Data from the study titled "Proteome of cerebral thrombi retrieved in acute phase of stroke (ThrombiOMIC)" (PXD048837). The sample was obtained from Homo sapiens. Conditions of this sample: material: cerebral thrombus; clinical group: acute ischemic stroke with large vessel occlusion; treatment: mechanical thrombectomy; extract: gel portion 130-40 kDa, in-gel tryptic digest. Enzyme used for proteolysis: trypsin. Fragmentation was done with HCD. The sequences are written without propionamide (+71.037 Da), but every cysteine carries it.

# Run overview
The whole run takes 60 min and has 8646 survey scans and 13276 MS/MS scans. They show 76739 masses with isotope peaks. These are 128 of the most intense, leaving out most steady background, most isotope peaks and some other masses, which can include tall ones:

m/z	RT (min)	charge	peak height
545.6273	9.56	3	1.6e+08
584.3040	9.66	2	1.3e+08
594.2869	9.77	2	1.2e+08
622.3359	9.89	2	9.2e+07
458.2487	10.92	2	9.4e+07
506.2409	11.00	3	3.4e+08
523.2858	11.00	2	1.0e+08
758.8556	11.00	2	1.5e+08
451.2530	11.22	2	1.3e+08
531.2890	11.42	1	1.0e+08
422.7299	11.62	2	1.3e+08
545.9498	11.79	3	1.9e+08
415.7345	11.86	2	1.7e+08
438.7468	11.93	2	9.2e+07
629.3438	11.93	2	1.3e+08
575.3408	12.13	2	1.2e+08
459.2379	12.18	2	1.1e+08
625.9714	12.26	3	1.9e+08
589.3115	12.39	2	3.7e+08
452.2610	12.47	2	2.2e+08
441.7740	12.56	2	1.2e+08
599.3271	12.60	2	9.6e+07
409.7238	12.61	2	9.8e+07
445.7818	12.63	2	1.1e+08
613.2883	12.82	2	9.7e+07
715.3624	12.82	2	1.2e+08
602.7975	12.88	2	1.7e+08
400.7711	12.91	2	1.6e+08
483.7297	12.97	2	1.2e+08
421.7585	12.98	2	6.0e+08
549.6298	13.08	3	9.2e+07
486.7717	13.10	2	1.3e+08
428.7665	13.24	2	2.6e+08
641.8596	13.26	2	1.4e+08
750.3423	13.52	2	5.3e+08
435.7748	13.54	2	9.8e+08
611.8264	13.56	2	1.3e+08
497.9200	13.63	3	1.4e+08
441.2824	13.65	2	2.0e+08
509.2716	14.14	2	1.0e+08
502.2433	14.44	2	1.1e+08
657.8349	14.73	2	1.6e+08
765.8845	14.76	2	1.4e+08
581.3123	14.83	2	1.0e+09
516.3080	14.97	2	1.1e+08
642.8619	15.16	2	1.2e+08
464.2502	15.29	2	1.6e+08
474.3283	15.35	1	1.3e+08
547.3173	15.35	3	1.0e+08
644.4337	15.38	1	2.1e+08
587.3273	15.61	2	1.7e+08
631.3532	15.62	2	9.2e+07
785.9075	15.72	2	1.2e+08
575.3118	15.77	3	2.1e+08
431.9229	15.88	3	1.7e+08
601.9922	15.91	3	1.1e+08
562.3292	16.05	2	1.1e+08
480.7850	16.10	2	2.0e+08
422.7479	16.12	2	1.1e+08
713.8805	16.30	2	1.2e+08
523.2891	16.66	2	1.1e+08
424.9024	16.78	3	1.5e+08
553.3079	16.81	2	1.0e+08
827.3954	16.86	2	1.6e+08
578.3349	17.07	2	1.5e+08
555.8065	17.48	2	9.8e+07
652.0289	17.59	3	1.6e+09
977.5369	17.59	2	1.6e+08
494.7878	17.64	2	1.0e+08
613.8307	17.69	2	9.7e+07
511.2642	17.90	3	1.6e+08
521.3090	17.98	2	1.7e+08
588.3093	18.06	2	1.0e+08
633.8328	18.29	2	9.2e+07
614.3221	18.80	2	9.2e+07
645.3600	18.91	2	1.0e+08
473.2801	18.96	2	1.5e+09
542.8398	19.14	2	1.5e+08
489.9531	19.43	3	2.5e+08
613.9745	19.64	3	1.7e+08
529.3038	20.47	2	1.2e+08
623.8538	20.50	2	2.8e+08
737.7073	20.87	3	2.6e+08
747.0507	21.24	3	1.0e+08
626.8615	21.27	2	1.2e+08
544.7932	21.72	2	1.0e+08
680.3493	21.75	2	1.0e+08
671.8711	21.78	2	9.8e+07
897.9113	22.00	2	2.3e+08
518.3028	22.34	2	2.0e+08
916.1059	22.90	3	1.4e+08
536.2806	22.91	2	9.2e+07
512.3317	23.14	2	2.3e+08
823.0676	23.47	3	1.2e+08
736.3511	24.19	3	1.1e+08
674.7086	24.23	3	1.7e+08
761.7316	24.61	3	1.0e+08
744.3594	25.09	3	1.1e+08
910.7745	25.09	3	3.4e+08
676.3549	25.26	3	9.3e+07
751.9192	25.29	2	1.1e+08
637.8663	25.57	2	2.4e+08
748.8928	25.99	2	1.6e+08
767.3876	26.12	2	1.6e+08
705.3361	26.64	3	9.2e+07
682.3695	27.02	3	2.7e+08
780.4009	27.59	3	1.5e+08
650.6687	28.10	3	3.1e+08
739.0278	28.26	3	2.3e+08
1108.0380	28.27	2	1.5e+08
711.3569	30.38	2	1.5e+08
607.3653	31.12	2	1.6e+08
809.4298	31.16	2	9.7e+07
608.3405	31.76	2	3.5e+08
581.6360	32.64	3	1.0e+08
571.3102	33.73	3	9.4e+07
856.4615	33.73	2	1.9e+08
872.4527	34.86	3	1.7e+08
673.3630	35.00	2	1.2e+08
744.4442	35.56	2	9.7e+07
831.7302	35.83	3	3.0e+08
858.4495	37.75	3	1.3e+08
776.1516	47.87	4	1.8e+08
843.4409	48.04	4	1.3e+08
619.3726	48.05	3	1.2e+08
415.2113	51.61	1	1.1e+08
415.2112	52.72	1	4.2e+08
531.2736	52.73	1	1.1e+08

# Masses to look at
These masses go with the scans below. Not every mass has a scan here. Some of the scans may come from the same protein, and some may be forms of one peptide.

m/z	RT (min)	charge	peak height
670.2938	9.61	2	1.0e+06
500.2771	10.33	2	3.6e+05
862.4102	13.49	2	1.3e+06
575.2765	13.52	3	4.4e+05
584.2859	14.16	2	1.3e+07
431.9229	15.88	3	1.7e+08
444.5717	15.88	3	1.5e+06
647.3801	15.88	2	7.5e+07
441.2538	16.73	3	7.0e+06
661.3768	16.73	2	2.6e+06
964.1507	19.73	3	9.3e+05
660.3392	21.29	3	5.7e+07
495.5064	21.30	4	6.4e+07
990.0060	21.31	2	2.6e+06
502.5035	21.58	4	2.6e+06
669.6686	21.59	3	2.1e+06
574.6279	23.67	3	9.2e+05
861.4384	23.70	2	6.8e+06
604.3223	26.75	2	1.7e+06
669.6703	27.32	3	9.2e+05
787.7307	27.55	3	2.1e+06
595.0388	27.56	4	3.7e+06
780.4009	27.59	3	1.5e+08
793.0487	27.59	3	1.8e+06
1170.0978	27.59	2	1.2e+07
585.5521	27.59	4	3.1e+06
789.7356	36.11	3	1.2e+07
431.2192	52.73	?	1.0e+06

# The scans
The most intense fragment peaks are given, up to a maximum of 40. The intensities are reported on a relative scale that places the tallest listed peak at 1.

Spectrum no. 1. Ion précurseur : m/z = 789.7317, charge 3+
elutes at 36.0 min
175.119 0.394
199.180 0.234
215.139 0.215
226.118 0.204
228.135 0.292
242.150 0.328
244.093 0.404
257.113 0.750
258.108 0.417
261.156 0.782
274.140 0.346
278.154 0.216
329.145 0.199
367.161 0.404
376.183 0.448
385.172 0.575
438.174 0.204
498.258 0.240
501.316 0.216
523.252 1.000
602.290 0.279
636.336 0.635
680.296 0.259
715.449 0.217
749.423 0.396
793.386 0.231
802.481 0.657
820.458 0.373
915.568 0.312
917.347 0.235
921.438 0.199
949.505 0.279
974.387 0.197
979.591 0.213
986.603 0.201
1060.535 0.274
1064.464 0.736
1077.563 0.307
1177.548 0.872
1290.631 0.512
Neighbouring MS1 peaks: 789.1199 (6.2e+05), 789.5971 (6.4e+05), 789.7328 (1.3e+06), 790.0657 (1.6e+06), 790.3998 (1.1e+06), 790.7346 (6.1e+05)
Matched peaks: 523.252 y4, 1177.548 b10, 261.156 y2, 257.113 b2, 1064.464 b9, 636.336 y5, 385.172 b3, 1290.631 b11, 376.183 y3, 258.108 internal QE, 244.093 internal DQ, 367.161 b3-H2O, 749.423 y6, 820.458 y7, 242.150 internal QL, 1077.563 y9, 949.505 y8, 1060.535 y9-NH3, 498.258 b4, 438.174 internal GDHQ, 329.145 internal QEA
Possible sequences:
1. (fo)-IDQLEGDHQLIQEALIFDNK	probable
From: Alpha-actinin-1 (ACTN1, P12814)

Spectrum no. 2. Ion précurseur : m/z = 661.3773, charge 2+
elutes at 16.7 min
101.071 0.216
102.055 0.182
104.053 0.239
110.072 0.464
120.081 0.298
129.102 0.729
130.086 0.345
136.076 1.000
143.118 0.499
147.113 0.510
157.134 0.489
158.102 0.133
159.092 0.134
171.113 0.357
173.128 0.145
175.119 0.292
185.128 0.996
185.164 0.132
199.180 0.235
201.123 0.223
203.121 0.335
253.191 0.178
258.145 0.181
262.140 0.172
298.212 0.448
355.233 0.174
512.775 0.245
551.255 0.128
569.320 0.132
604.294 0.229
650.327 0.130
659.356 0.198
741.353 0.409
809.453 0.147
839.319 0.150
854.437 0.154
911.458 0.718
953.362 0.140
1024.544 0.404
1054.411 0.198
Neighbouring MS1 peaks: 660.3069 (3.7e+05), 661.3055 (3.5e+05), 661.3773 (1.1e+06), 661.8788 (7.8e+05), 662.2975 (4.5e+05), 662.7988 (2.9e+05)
Matched peaks: 185.128 b2, 129.102 y1-H2O, 911.458 y8, 147.113 y1, 143.118 internal LG-CO, 157.134 a2, 110.072 imm H, 298.212 b3, 741.353 y6, 1024.544 y9, 171.113 internal LG, 130.086 y1-NH3, 512.775 y9^2+, 604.294 y5, 102.055 imm E, 355.233 internal AILG, 262.140 y2, 854.437 y7, 569.320 y10^2+
Possible sequences:
1. LAILGIHNEVS(fo)K	probable
From: Alpha-actinin-1 (ACTN1, P12814)

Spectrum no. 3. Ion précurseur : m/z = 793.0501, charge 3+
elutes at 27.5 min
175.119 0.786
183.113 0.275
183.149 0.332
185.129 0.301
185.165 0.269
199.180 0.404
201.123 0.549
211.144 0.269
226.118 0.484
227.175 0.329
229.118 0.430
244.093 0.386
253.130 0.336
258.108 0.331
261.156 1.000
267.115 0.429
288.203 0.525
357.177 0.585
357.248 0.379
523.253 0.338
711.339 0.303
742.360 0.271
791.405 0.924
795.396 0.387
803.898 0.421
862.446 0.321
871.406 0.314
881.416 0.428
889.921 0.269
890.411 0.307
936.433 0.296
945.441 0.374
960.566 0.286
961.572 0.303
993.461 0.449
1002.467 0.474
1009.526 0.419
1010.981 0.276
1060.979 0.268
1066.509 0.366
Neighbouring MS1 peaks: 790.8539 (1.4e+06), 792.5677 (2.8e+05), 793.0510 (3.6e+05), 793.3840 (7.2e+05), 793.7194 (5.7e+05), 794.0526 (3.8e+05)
Matched peaks: 261.156 y2, 357.177 b3, 201.123 a2, 1002.467 y17-NH3^2+, 229.118 b2, 881.416 y15-NH3^2+, 803.898 y13^2+, 199.180 internal LI-CO, 244.093 internal DQ, 945.441 y16-H2O^2+, 1066.509 y18-NH3^2+, 523.253 y4, 227.175 internal LI, 871.406 b15^2+, 185.129 internal AL, 1010.981 y17^2+, 889.921 y15^2+
Possible sequences:
1. IDQLEGDHQLIQEALIFDNK + a calcium ion in place of two protons (+37.947 Da) (site open)	possible
From: Alpha-actinin-1 (ACTN1, P12814), if the peptide is right

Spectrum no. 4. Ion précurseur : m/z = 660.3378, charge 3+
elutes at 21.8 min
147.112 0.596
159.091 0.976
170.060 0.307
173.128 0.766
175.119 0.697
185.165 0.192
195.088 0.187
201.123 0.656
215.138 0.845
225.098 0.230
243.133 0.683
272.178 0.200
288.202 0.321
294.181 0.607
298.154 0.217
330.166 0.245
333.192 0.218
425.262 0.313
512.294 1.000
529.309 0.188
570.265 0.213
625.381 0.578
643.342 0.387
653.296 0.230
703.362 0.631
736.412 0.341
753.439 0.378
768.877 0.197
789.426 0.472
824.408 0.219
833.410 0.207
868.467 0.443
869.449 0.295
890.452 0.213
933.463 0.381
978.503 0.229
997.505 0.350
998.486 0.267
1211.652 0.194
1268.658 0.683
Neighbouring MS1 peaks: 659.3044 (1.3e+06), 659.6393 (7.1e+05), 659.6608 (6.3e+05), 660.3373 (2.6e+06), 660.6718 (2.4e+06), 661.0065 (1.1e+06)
Matched peaks: 512.294 y4, 215.138 internal TL, 173.128 a2, 175.119 y1, 1268.658 y11, 243.133 internal IE, 201.123 b2, 703.362 y12^2+, 625.381 y5, 868.467 y7, 933.463 y16^2+, 753.439 y6, 997.505 y8, 736.412 y6-NH3, 288.202 y2, 425.262 y3, 330.166 internal SIE, 225.098 internal SH, 824.408 y14-H2O^2+, 833.410 y14^2+, 768.877 y13^2+, 1211.652 y10, 195.088 internal HG
Possible sequences:
1. ISIEMHGTLEDQLSHLR	confident
From: Alpha-actinin-1 (ACTN1, P12814)

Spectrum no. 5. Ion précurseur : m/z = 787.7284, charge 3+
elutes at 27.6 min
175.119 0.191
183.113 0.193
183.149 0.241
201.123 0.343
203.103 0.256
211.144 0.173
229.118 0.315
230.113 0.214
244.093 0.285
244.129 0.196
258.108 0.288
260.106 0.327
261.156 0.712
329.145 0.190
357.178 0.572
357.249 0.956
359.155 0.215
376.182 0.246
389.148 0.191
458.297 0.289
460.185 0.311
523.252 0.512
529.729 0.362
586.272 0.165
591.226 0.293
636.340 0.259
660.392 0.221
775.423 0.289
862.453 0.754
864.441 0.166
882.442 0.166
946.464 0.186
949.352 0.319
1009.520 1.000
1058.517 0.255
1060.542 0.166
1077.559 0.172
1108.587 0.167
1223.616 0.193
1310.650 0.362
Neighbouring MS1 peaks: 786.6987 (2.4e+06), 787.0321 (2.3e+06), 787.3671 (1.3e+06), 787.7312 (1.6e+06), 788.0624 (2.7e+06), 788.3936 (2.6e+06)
Matched peaks: no assignments
Possible sequences: no reliable match

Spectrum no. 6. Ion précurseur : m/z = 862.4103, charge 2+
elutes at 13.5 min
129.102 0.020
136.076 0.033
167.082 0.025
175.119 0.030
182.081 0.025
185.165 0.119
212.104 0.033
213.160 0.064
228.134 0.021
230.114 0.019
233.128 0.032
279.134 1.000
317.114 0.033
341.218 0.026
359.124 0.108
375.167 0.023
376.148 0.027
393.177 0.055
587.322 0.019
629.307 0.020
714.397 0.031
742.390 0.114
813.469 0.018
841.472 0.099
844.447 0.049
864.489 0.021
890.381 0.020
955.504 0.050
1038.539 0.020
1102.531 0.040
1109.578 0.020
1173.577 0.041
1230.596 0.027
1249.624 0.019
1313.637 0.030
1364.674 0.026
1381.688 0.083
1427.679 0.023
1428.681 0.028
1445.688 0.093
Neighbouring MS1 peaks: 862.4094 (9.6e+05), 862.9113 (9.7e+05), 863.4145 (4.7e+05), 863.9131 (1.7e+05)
Matched peaks: 279.134 y2, 185.165 a2, 742.390 b6, 1445.688 b13, 1381.688 b13-CH4SO, 213.160 b2, 393.177 y3, 955.504 b8, 1173.577 b10, 1102.531 b9, 136.076 imm Y, 212.104 internal NP, 714.397 a6, 1313.637 b12-H2O, 1428.681 b13-H2O isotope, 1230.596 b11, 376.148 y3-NH3, 341.218 b3, 182.081 y1, 1427.679 b13-H2O, 375.167 y3-H2O, 228.134 internal VQ, 1109.578 b10-CH4SO, 1038.539 b9-CH4SO, 230.114 internal QT, 587.322 b5-H2O
Possible sequences:
1. IVQTYHVNM(ox)AGTNPY	confident
From: Alpha-actinin-1 (ACTN1, P12814)

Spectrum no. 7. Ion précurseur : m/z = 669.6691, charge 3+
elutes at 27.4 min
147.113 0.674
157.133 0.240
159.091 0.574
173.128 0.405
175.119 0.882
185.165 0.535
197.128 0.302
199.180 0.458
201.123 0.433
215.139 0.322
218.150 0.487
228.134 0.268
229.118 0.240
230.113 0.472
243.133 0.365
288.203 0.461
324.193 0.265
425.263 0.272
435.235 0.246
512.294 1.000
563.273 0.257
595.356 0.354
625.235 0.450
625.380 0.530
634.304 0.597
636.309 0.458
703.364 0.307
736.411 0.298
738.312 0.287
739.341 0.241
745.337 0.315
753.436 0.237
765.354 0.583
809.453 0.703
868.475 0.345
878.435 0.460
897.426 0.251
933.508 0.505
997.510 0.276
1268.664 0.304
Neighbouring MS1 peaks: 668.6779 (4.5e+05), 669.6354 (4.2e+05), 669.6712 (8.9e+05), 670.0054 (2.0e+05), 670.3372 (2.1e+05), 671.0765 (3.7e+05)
Against scan 4, the neutral mass is about 27.99 Da heavier. The peaks in common include scan 4's y3, y4, y5, y6, y7, y8, y11 and y12^2+. Moved by the same mass: scan 4's b2 to 229.118.
Matched peaks: 512.294 y4, 175.119 y1, 625.380 y5, 288.203 y2, 201.123 a2, 868.475 y7, 703.364 y12^2+, 1268.664 y11, 736.411 y6-NH3, 997.510 y8, 425.263 y3, 324.193 b3-H2O, 897.426 b8, 739.341 b6, 229.118 b2, 753.436 y6
Possible sequences:
1. (fo)-ISIEMHGTLEDQLSHLR	possible
2. IS(fo)IEMHGTLEDQLSHLR	unlikely
The peaks do not settle the modification site.
From: Alpha-actinin-1 (ACTN1, P12814)

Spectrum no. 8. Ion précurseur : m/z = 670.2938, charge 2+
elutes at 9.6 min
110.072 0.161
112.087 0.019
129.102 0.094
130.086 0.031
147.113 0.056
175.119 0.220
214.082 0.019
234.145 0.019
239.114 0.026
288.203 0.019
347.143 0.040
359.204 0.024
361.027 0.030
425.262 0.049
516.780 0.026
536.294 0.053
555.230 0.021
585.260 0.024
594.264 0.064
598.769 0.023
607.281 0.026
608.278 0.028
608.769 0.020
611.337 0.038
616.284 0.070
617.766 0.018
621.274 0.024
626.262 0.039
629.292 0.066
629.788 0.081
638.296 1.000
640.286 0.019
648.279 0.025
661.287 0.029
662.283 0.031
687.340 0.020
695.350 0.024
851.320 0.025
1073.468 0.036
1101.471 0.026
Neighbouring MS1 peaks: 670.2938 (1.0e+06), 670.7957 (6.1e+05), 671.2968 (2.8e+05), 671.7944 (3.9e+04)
Matched peaks: 638.296 p-CH4SO^2+, 175.119 y1, 110.072 imm H, 425.262 y3, 661.287 p-H2O^2+, 239.114 b2, 1101.471 y8, 288.203 y2, 112.087 imm R-NH3
Possible sequences:
1. HTNYTM(ox)EHIR + a sodium ion in place of a proton (+21.982 Da) (site open)	possible
From: Alpha-actinin-1 (ACTN1, P12814) (or a close relative), if the peptide is right

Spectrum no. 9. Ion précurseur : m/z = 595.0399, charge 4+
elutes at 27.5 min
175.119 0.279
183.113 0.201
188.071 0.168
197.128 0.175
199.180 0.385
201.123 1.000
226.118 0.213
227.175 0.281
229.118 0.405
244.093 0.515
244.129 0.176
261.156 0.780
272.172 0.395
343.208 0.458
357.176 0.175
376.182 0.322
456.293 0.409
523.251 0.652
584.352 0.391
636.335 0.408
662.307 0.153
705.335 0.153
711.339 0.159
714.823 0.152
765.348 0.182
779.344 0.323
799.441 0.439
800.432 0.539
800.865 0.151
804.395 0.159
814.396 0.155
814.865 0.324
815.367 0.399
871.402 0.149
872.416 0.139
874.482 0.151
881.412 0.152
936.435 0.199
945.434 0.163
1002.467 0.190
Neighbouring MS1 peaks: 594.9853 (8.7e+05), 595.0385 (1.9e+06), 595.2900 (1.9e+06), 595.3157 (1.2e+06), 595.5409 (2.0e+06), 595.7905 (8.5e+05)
Matched peaks: 201.123 a2, 261.156 y2, 523.251 y4, 244.093 internal DQ, 636.335 y5, 229.118 b2, 815.367 b14^2+ isotope, 199.180 internal LI-CO, 814.865 b14^2+, 779.344 b13^2+, 376.182 y3, 227.175 internal LI, 1002.467 y17-NH3^2+, 244.129 y2-NH3, 357.176 b3, 945.434 y16-H2O^2+, 881.412 y15-NH3^2+, 871.402 b15^2+
Possible sequences:
1. IDQLEGDHQLIQEALIFDNK and a calcium ion in place of two protons (+37.947 Da), position not fixed by the fragments	possible
From: Alpha-actinin-1 (ACTN1, P12814), if the peptide is right

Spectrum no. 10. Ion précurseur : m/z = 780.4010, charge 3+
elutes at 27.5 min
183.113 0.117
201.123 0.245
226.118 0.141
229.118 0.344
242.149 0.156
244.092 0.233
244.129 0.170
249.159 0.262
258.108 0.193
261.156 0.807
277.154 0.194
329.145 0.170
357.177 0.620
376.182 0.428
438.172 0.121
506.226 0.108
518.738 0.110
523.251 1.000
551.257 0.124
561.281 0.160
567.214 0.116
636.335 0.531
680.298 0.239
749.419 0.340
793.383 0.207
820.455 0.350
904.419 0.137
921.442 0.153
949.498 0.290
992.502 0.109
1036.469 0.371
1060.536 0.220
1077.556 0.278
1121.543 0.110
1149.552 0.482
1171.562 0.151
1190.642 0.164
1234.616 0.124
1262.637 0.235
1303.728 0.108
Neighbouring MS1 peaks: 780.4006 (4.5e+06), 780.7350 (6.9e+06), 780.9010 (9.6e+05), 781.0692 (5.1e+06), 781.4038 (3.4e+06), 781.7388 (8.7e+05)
Compared with scan 1, the neutral mass is about 27.99 Da lighter. The peaks in common include that scan's y2, y3, y4, y5, y6, y7, y8 and y9. Moved by the same mass: scan 1's b2 to 229.118, b3 to 357.177, b9 to 1036.469, b10 to 1149.552, b11 to 1262.637.
Matched peaks: 523.251 y4, 261.156 y2, 357.177 b3, 636.335 y5, 1149.552 b10, 376.182 y3, 1036.469 b9, 820.455 y7, 229.118 b2, 749.419 y6, 949.498 y8, 1077.556 y9, 201.123 a2, 1262.637 b11, 244.092 internal DQ, 1060.536 y9-NH3, 258.108 internal QE, 329.145 internal QEA, 244.129 y2-NH3, 1190.642 y10, 242.149 internal QL, 438.172 internal GDHQ, 518.738 b9^2+, 1303.728 y11, 506.226 y4-NH3
Possible sequences:
1. IDQLEGDHQLIQEALIFDNK	confident
From: Alpha-actinin-1 (ACTN1, P12814)

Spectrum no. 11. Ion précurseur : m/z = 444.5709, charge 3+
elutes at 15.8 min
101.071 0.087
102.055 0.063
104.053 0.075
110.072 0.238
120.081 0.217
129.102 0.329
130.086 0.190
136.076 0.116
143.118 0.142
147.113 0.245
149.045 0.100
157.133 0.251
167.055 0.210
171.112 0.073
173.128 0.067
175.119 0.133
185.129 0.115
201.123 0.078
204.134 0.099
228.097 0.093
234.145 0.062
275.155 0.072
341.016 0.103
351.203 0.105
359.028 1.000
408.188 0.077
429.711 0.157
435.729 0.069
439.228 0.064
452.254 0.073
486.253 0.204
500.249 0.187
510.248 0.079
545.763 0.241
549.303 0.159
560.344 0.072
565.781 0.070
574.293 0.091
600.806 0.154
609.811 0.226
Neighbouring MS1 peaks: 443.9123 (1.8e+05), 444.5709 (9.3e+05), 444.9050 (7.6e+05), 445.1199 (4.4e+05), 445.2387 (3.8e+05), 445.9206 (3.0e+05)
Matched peaks: 129.102 y1-H2O, 157.133 a2, 147.113 y1, 110.072 imm H, 609.811 y11^2+, 130.086 y1-NH3, 500.249 b9^2+, 600.806 y11-H2O^2+, 185.129 b2, 574.293 y10^2+, 565.781 y10-NH3^2+, 234.145 y2
Possible sequences:
1. LAILGIHNEVSK, carrying a calcium ion in place of two protons (+37.947 Da) at an undetermined site	possible
From: Alpha-actinin-1 (ACTN1, P12814), if the peptide is right

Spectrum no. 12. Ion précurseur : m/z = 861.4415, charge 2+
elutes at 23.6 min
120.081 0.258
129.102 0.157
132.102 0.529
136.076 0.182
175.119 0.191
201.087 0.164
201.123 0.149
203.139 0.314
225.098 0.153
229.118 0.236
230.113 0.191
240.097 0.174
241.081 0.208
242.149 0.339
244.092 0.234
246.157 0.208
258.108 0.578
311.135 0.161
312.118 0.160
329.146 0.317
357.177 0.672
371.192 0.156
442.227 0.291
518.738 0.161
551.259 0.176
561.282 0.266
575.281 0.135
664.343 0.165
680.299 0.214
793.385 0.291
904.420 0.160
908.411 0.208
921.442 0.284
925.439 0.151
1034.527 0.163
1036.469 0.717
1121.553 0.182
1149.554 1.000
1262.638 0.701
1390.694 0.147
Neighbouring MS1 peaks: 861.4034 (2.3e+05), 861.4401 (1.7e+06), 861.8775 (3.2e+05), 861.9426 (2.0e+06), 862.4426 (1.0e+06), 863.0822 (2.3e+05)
Relative to scan 10, the neutral mass is about 617.31 Da lighter. Recurring here: that scan's b2, b3, b9, b9^2+, b10 and b11. Shifted by that mass: scan 10's y6 to 132.102 (y1 here), y7 to 203.139 (y2 here).
Matched peaks: 1149.554 b10, 1036.469 b9, 1262.638 b11, 357.177 b3, 258.108 internal QE, 132.102 y1, 242.149 internal QL, 329.146 internal QEA, 203.139 y2, 442.227 y4-H2O, 229.118 b2, 244.092 internal DQ, 908.411 b8, 230.113 internal QE-CO, 1121.553 a10, 240.097 internal QE-H2O, 201.087 internal EA, 311.135 internal QEA-H2O, 518.738 b9^2+, 371.192 internal QLE, 201.123 a2, 1390.694 b12, 575.281 b10^2+
Possible sequences:
1. IDQLEGDHQLIQEAL	confident
From: Alpha-actinin-1 (ACTN1, P12814)

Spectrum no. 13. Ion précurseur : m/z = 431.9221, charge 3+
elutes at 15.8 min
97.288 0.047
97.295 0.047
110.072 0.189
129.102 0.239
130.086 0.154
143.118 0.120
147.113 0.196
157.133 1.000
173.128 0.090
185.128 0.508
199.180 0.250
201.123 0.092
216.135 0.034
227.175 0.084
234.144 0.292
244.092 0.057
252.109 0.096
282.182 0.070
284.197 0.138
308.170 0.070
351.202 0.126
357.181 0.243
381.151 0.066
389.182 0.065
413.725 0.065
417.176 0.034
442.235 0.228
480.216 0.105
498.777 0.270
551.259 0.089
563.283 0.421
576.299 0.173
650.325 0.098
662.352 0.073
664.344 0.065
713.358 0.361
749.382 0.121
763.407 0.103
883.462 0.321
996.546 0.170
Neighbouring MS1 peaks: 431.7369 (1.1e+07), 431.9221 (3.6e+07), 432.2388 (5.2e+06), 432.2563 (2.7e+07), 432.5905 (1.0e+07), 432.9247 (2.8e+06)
Relative to scan 2, the neutral mass is about 28.00 Da lighter. Shared peaks include scan 2's b2 and y1. Shifted by that mass: scan 2's y2 to 234.144, y5 to 576.299, y6 to 713.358, y8 to 883.462, y9 to 996.546.
Matched peaks: 157.133 a2, 185.128 b2, 713.358 y6, 883.462 y8, 234.144 y2, 498.777 y9^2+, 199.180 internal IL-CO, 357.181 y6^2+, 129.102 y1-H2O, 442.235 y8^2+, 147.113 y1, 110.072 imm H, 576.299 y5, 996.546 y9, 130.086 y1-NH3, 284.197 internal ILG, 480.216 internal HNEV, 252.109 internal HN, 227.175 internal IL, 308.170 internal GIH, 381.151 internal HNE, 413.725 y7^2+, 244.092 internal NE, 216.135 y2-H2O
Possible sequences:
1. LAILGIHNEVSK	confident
From: Alpha-actinin-1 (ACTN1, P12814)

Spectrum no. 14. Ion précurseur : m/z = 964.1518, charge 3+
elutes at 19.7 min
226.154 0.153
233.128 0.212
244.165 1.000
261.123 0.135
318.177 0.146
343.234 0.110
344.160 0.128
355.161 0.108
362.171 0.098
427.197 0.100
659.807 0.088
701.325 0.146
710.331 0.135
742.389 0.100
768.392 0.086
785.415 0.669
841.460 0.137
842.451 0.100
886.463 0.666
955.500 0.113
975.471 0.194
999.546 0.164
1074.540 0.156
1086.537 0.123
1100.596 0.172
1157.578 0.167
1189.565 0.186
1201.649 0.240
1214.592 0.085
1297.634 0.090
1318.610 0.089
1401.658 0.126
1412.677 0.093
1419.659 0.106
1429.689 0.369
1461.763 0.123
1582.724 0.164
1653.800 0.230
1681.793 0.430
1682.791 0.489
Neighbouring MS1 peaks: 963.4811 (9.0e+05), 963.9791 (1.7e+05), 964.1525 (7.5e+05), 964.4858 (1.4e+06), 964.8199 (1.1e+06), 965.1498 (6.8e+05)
Matched peaks: 785.415 y7, 886.463 y8, 1429.689 b13, 1201.649 y11, 233.128 internal PY-CO, 1100.596 y10, 1157.578 b10, 999.546 y9, 318.177 y3, 841.460 b7, 261.123 internal PY, 344.160 internal PYT-H2O, 1461.763 y13, 1086.537 b9, 955.500 b8, 355.161 internal PQE, 742.389 b6, 362.171 internal PYT, 1297.634 b12-H2O, 768.392 y7-NH3, 1214.592 b11
Possible sequences:
1. IVQTYHVNMAGTNPYTTITPQEINGK	confident
From: Alpha-actinin-1 (ACTN1, P12814)

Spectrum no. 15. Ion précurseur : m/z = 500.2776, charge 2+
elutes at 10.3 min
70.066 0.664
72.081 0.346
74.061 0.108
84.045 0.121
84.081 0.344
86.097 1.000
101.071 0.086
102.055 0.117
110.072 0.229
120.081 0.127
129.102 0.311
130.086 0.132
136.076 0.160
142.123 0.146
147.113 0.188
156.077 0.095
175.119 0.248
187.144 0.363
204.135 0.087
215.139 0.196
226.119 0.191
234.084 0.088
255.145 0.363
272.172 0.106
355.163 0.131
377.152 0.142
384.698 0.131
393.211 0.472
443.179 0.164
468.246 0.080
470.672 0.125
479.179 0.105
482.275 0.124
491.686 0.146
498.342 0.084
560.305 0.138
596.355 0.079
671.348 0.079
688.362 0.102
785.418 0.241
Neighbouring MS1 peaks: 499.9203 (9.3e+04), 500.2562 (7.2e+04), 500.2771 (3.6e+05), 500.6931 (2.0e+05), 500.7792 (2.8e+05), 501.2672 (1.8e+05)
Matched peaks: 86.097 imm L/I, 70.066 imm P, 393.211 y7^2+, 187.144 a2, 84.081 imm K-NH3, 129.102 y1-H2O, 785.418 y7, 215.139 b2, 226.119 internal PQ, 147.113 y1, 560.305 y5, 130.086 y1-NH3, 384.698 y7-NH3^2+, 355.163 internal PQE, 84.045 imm E-H2O, 102.055 imm E, 74.061 imm T, 688.362 y6, 204.135 y2, 101.071 imm Q, 468.246 internal PQEI
Possible sequences:
1. ITPQEINGK	confident
From: Alpha-actinin-1 (ACTN1, P12814)

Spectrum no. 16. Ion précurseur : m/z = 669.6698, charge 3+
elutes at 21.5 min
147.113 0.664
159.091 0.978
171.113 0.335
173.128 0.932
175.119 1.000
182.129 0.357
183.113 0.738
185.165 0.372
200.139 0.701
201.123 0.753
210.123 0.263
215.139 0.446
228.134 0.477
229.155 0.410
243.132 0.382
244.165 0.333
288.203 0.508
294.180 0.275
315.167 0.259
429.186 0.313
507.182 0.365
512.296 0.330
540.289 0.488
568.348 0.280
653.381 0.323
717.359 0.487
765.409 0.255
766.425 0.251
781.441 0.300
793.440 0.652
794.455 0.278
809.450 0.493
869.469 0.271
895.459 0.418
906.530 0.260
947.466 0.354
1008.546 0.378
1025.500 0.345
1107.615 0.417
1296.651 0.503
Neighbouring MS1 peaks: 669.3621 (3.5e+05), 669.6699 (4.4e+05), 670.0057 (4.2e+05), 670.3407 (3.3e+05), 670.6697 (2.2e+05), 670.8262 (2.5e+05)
Relative to scan 4, the neutral mass is about 28.00 Da heavier. Shared peaks include scan 4's b2, y1 and y2. Moved by the same mass, divided by the ion's charge: scan 4's y4 to 540.289, y8 to 1025.500, y11 to 1296.651, y12^2+ to 717.359, y16^2+ to 947.466.
Matched peaks: 175.119 y1, 173.128 a2, 201.123 b2, 183.113 b2-H2O, 288.203 y2, 1296.651 y11, 540.289 y4, 717.359 y12^2+, 947.466 y16^2+, 1025.500 y8
Possible sequences:
1. ISIEMHGTLEDQLS(fo)HLR	probable
From: Alpha-actinin-1 (ACTN1, P12814)

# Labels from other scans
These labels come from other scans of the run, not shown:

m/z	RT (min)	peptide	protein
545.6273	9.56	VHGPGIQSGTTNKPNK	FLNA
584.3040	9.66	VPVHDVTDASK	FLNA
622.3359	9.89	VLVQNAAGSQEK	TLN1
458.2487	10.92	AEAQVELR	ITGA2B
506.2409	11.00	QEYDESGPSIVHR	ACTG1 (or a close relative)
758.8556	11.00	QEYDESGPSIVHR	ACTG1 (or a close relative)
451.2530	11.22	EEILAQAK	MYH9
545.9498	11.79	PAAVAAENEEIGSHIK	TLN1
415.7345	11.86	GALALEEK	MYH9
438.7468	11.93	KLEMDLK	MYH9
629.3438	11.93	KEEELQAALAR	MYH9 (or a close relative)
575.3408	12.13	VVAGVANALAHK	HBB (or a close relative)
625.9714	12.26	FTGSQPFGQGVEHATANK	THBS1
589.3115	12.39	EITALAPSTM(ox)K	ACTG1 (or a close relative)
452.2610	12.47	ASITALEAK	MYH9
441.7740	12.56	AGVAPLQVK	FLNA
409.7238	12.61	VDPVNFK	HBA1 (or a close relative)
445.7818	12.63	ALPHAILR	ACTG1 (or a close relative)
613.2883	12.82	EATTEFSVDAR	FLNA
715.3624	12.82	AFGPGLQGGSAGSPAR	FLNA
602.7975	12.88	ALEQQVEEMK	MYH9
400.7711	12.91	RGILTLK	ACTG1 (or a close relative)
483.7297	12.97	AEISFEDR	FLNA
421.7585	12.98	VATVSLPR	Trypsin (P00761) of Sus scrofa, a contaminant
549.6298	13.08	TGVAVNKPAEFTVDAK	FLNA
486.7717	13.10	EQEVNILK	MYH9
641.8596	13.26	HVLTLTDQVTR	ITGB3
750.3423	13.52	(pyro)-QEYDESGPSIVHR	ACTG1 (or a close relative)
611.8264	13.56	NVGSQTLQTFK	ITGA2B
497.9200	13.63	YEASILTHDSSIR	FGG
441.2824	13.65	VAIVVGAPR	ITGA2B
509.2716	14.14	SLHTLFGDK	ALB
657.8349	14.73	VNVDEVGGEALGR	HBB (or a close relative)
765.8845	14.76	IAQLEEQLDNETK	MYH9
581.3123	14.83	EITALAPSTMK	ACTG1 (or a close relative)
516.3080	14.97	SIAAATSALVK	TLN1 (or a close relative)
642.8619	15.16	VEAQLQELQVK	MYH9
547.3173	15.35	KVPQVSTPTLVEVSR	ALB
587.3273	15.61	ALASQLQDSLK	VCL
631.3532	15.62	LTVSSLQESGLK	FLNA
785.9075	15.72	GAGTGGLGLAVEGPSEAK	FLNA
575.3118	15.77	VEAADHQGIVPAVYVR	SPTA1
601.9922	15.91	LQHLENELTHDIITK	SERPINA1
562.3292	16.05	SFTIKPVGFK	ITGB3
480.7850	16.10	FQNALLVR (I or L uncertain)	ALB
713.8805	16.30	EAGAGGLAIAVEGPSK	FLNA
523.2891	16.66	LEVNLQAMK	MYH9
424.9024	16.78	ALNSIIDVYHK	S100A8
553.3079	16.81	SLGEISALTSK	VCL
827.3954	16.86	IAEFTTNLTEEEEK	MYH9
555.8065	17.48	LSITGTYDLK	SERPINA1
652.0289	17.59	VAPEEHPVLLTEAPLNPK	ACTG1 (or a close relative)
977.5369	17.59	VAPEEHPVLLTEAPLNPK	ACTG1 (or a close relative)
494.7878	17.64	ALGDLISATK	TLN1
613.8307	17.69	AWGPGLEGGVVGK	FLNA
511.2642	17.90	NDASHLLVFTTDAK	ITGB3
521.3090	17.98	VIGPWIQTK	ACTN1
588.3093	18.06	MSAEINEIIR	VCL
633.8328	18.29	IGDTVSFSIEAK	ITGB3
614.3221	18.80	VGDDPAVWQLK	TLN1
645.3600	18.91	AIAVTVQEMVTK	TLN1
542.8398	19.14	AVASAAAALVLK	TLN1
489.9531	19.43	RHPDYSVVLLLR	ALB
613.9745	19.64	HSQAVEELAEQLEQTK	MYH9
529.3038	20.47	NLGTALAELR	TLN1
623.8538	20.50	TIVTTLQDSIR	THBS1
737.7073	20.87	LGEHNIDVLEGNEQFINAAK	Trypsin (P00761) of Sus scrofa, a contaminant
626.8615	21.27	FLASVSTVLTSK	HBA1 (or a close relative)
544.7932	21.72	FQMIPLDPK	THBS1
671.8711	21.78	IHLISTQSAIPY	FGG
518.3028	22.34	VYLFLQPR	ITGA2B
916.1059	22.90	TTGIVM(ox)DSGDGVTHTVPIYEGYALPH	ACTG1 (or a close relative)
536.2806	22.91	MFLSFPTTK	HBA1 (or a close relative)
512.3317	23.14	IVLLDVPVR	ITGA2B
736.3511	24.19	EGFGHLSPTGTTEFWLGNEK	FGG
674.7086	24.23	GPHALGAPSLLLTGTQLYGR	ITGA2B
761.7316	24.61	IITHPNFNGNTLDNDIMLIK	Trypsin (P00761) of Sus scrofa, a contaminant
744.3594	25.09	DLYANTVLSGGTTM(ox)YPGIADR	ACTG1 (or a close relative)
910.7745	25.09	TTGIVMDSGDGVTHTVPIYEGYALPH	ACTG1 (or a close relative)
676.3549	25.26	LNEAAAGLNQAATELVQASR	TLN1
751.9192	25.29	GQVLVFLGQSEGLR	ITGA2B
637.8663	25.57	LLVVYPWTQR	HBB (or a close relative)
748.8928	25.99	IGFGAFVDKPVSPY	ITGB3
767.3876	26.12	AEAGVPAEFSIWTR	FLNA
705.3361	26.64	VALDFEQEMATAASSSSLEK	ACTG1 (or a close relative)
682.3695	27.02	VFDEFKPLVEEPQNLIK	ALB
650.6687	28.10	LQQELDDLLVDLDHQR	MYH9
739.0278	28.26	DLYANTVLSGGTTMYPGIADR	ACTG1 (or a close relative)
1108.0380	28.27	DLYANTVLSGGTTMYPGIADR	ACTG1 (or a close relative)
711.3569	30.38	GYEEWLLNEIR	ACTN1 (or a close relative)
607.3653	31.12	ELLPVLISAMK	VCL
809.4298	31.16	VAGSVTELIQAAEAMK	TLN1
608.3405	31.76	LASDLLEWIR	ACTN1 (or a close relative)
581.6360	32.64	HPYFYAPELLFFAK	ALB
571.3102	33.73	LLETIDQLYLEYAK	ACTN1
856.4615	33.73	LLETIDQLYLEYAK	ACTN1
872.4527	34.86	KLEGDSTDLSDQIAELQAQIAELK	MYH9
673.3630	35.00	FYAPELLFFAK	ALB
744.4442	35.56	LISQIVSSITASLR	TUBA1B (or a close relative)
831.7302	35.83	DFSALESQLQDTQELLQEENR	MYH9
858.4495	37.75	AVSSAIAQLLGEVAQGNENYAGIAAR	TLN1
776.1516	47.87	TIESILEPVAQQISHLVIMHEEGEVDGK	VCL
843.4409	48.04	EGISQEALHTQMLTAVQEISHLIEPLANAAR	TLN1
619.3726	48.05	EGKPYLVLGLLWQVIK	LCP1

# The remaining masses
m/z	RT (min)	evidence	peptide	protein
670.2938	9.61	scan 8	HTNYTM(ox)EHIR with a sodium ion in place of a proton (+21.982 Da); the site is not settled (only a guess)	ACTN1 (or a close relative), if the peptide is right
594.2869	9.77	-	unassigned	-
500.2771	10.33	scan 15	ITPQEINGK	ACTN1
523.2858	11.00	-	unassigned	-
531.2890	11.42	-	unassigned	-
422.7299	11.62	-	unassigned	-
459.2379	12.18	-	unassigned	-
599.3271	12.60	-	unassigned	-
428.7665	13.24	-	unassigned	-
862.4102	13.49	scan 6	IVQTYHVNM(ox)AGTNPY	ACTN1
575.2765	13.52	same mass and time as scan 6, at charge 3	IVQTYHVNM(ox)AGTNPY	ACTN1
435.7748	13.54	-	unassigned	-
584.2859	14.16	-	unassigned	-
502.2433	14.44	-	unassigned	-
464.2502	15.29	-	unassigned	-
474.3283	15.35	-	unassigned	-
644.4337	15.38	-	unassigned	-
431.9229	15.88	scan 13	LAILGIHNEVSK	ACTN1
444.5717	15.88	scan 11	LAILGIHNEVSK plus a calcium ion in place of two protons (+37.947 Da), site not determined (only a guess)	ACTN1, if the peptide is right
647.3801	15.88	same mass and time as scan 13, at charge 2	LAILGIHNEVSK	ACTN1
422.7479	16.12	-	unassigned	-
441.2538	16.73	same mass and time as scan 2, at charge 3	LAILGIHNEVS(fo)K	ACTN1
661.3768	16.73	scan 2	LAILGIHNEVS(fo)K	ACTN1
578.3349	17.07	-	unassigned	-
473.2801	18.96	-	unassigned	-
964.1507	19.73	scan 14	IVQTYHVNMAGTNPYTTITPQEINGK	ACTN1
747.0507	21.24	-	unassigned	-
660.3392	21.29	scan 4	ISIEMHGTLEDQLSHLR	ACTN1
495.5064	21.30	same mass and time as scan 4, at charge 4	ISIEMHGTLEDQLSHLR	ACTN1
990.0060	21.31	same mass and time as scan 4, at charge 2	ISIEMHGTLEDQLSHLR	ACTN1
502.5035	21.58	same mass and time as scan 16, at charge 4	ISIEMHGTLEDQLS(fo)HLR	ACTN1
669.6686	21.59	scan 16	ISIEMHGTLEDQLS(fo)HLR	ACTN1
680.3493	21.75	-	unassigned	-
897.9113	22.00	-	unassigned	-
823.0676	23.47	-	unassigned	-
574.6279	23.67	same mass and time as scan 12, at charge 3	IDQLEGDHQLIQEAL	ACTN1
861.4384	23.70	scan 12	IDQLEGDHQLIQEAL	ACTN1
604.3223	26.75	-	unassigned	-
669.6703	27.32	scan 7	(fo)-ISIEMHGTLEDQLSHLR (site uncertain)	ACTN1
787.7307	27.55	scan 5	unassigned	-
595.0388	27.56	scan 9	IDQLEGDHQLIQEALIFDNK and a calcium ion in place of two protons (+37.947 Da), position not fixed by the fragments (only a guess)	ACTN1, if the peptide is right
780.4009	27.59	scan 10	IDQLEGDHQLIQEALIFDNK	ACTN1
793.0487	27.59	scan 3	IDQLEGDHQLIQEALIFDNK with a calcium ion in place of two protons (+37.947 Da) (unlocalised) (only a guess)	ACTN1, if the peptide is right
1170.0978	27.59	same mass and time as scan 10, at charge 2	IDQLEGDHQLIQEALIFDNK	ACTN1
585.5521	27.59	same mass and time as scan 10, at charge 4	IDQLEGDHQLIQEALIFDNK	ACTN1
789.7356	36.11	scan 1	(fo)-IDQLEGDHQLIQEALIFDNK	ACTN1
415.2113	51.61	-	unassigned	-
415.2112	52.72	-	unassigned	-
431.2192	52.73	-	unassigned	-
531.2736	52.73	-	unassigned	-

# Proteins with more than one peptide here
- Scans 1, 2, 4, 6, 7, 10, 12, 13, 14, 15 and 16: 7 peptides of Alpha-actinin-1 (ACTN1, P12814). These scans cover residues 566-603, 656-672 and 685-704 of its 892 residues. Scans 3, 8, 9 and 11 may belong here too.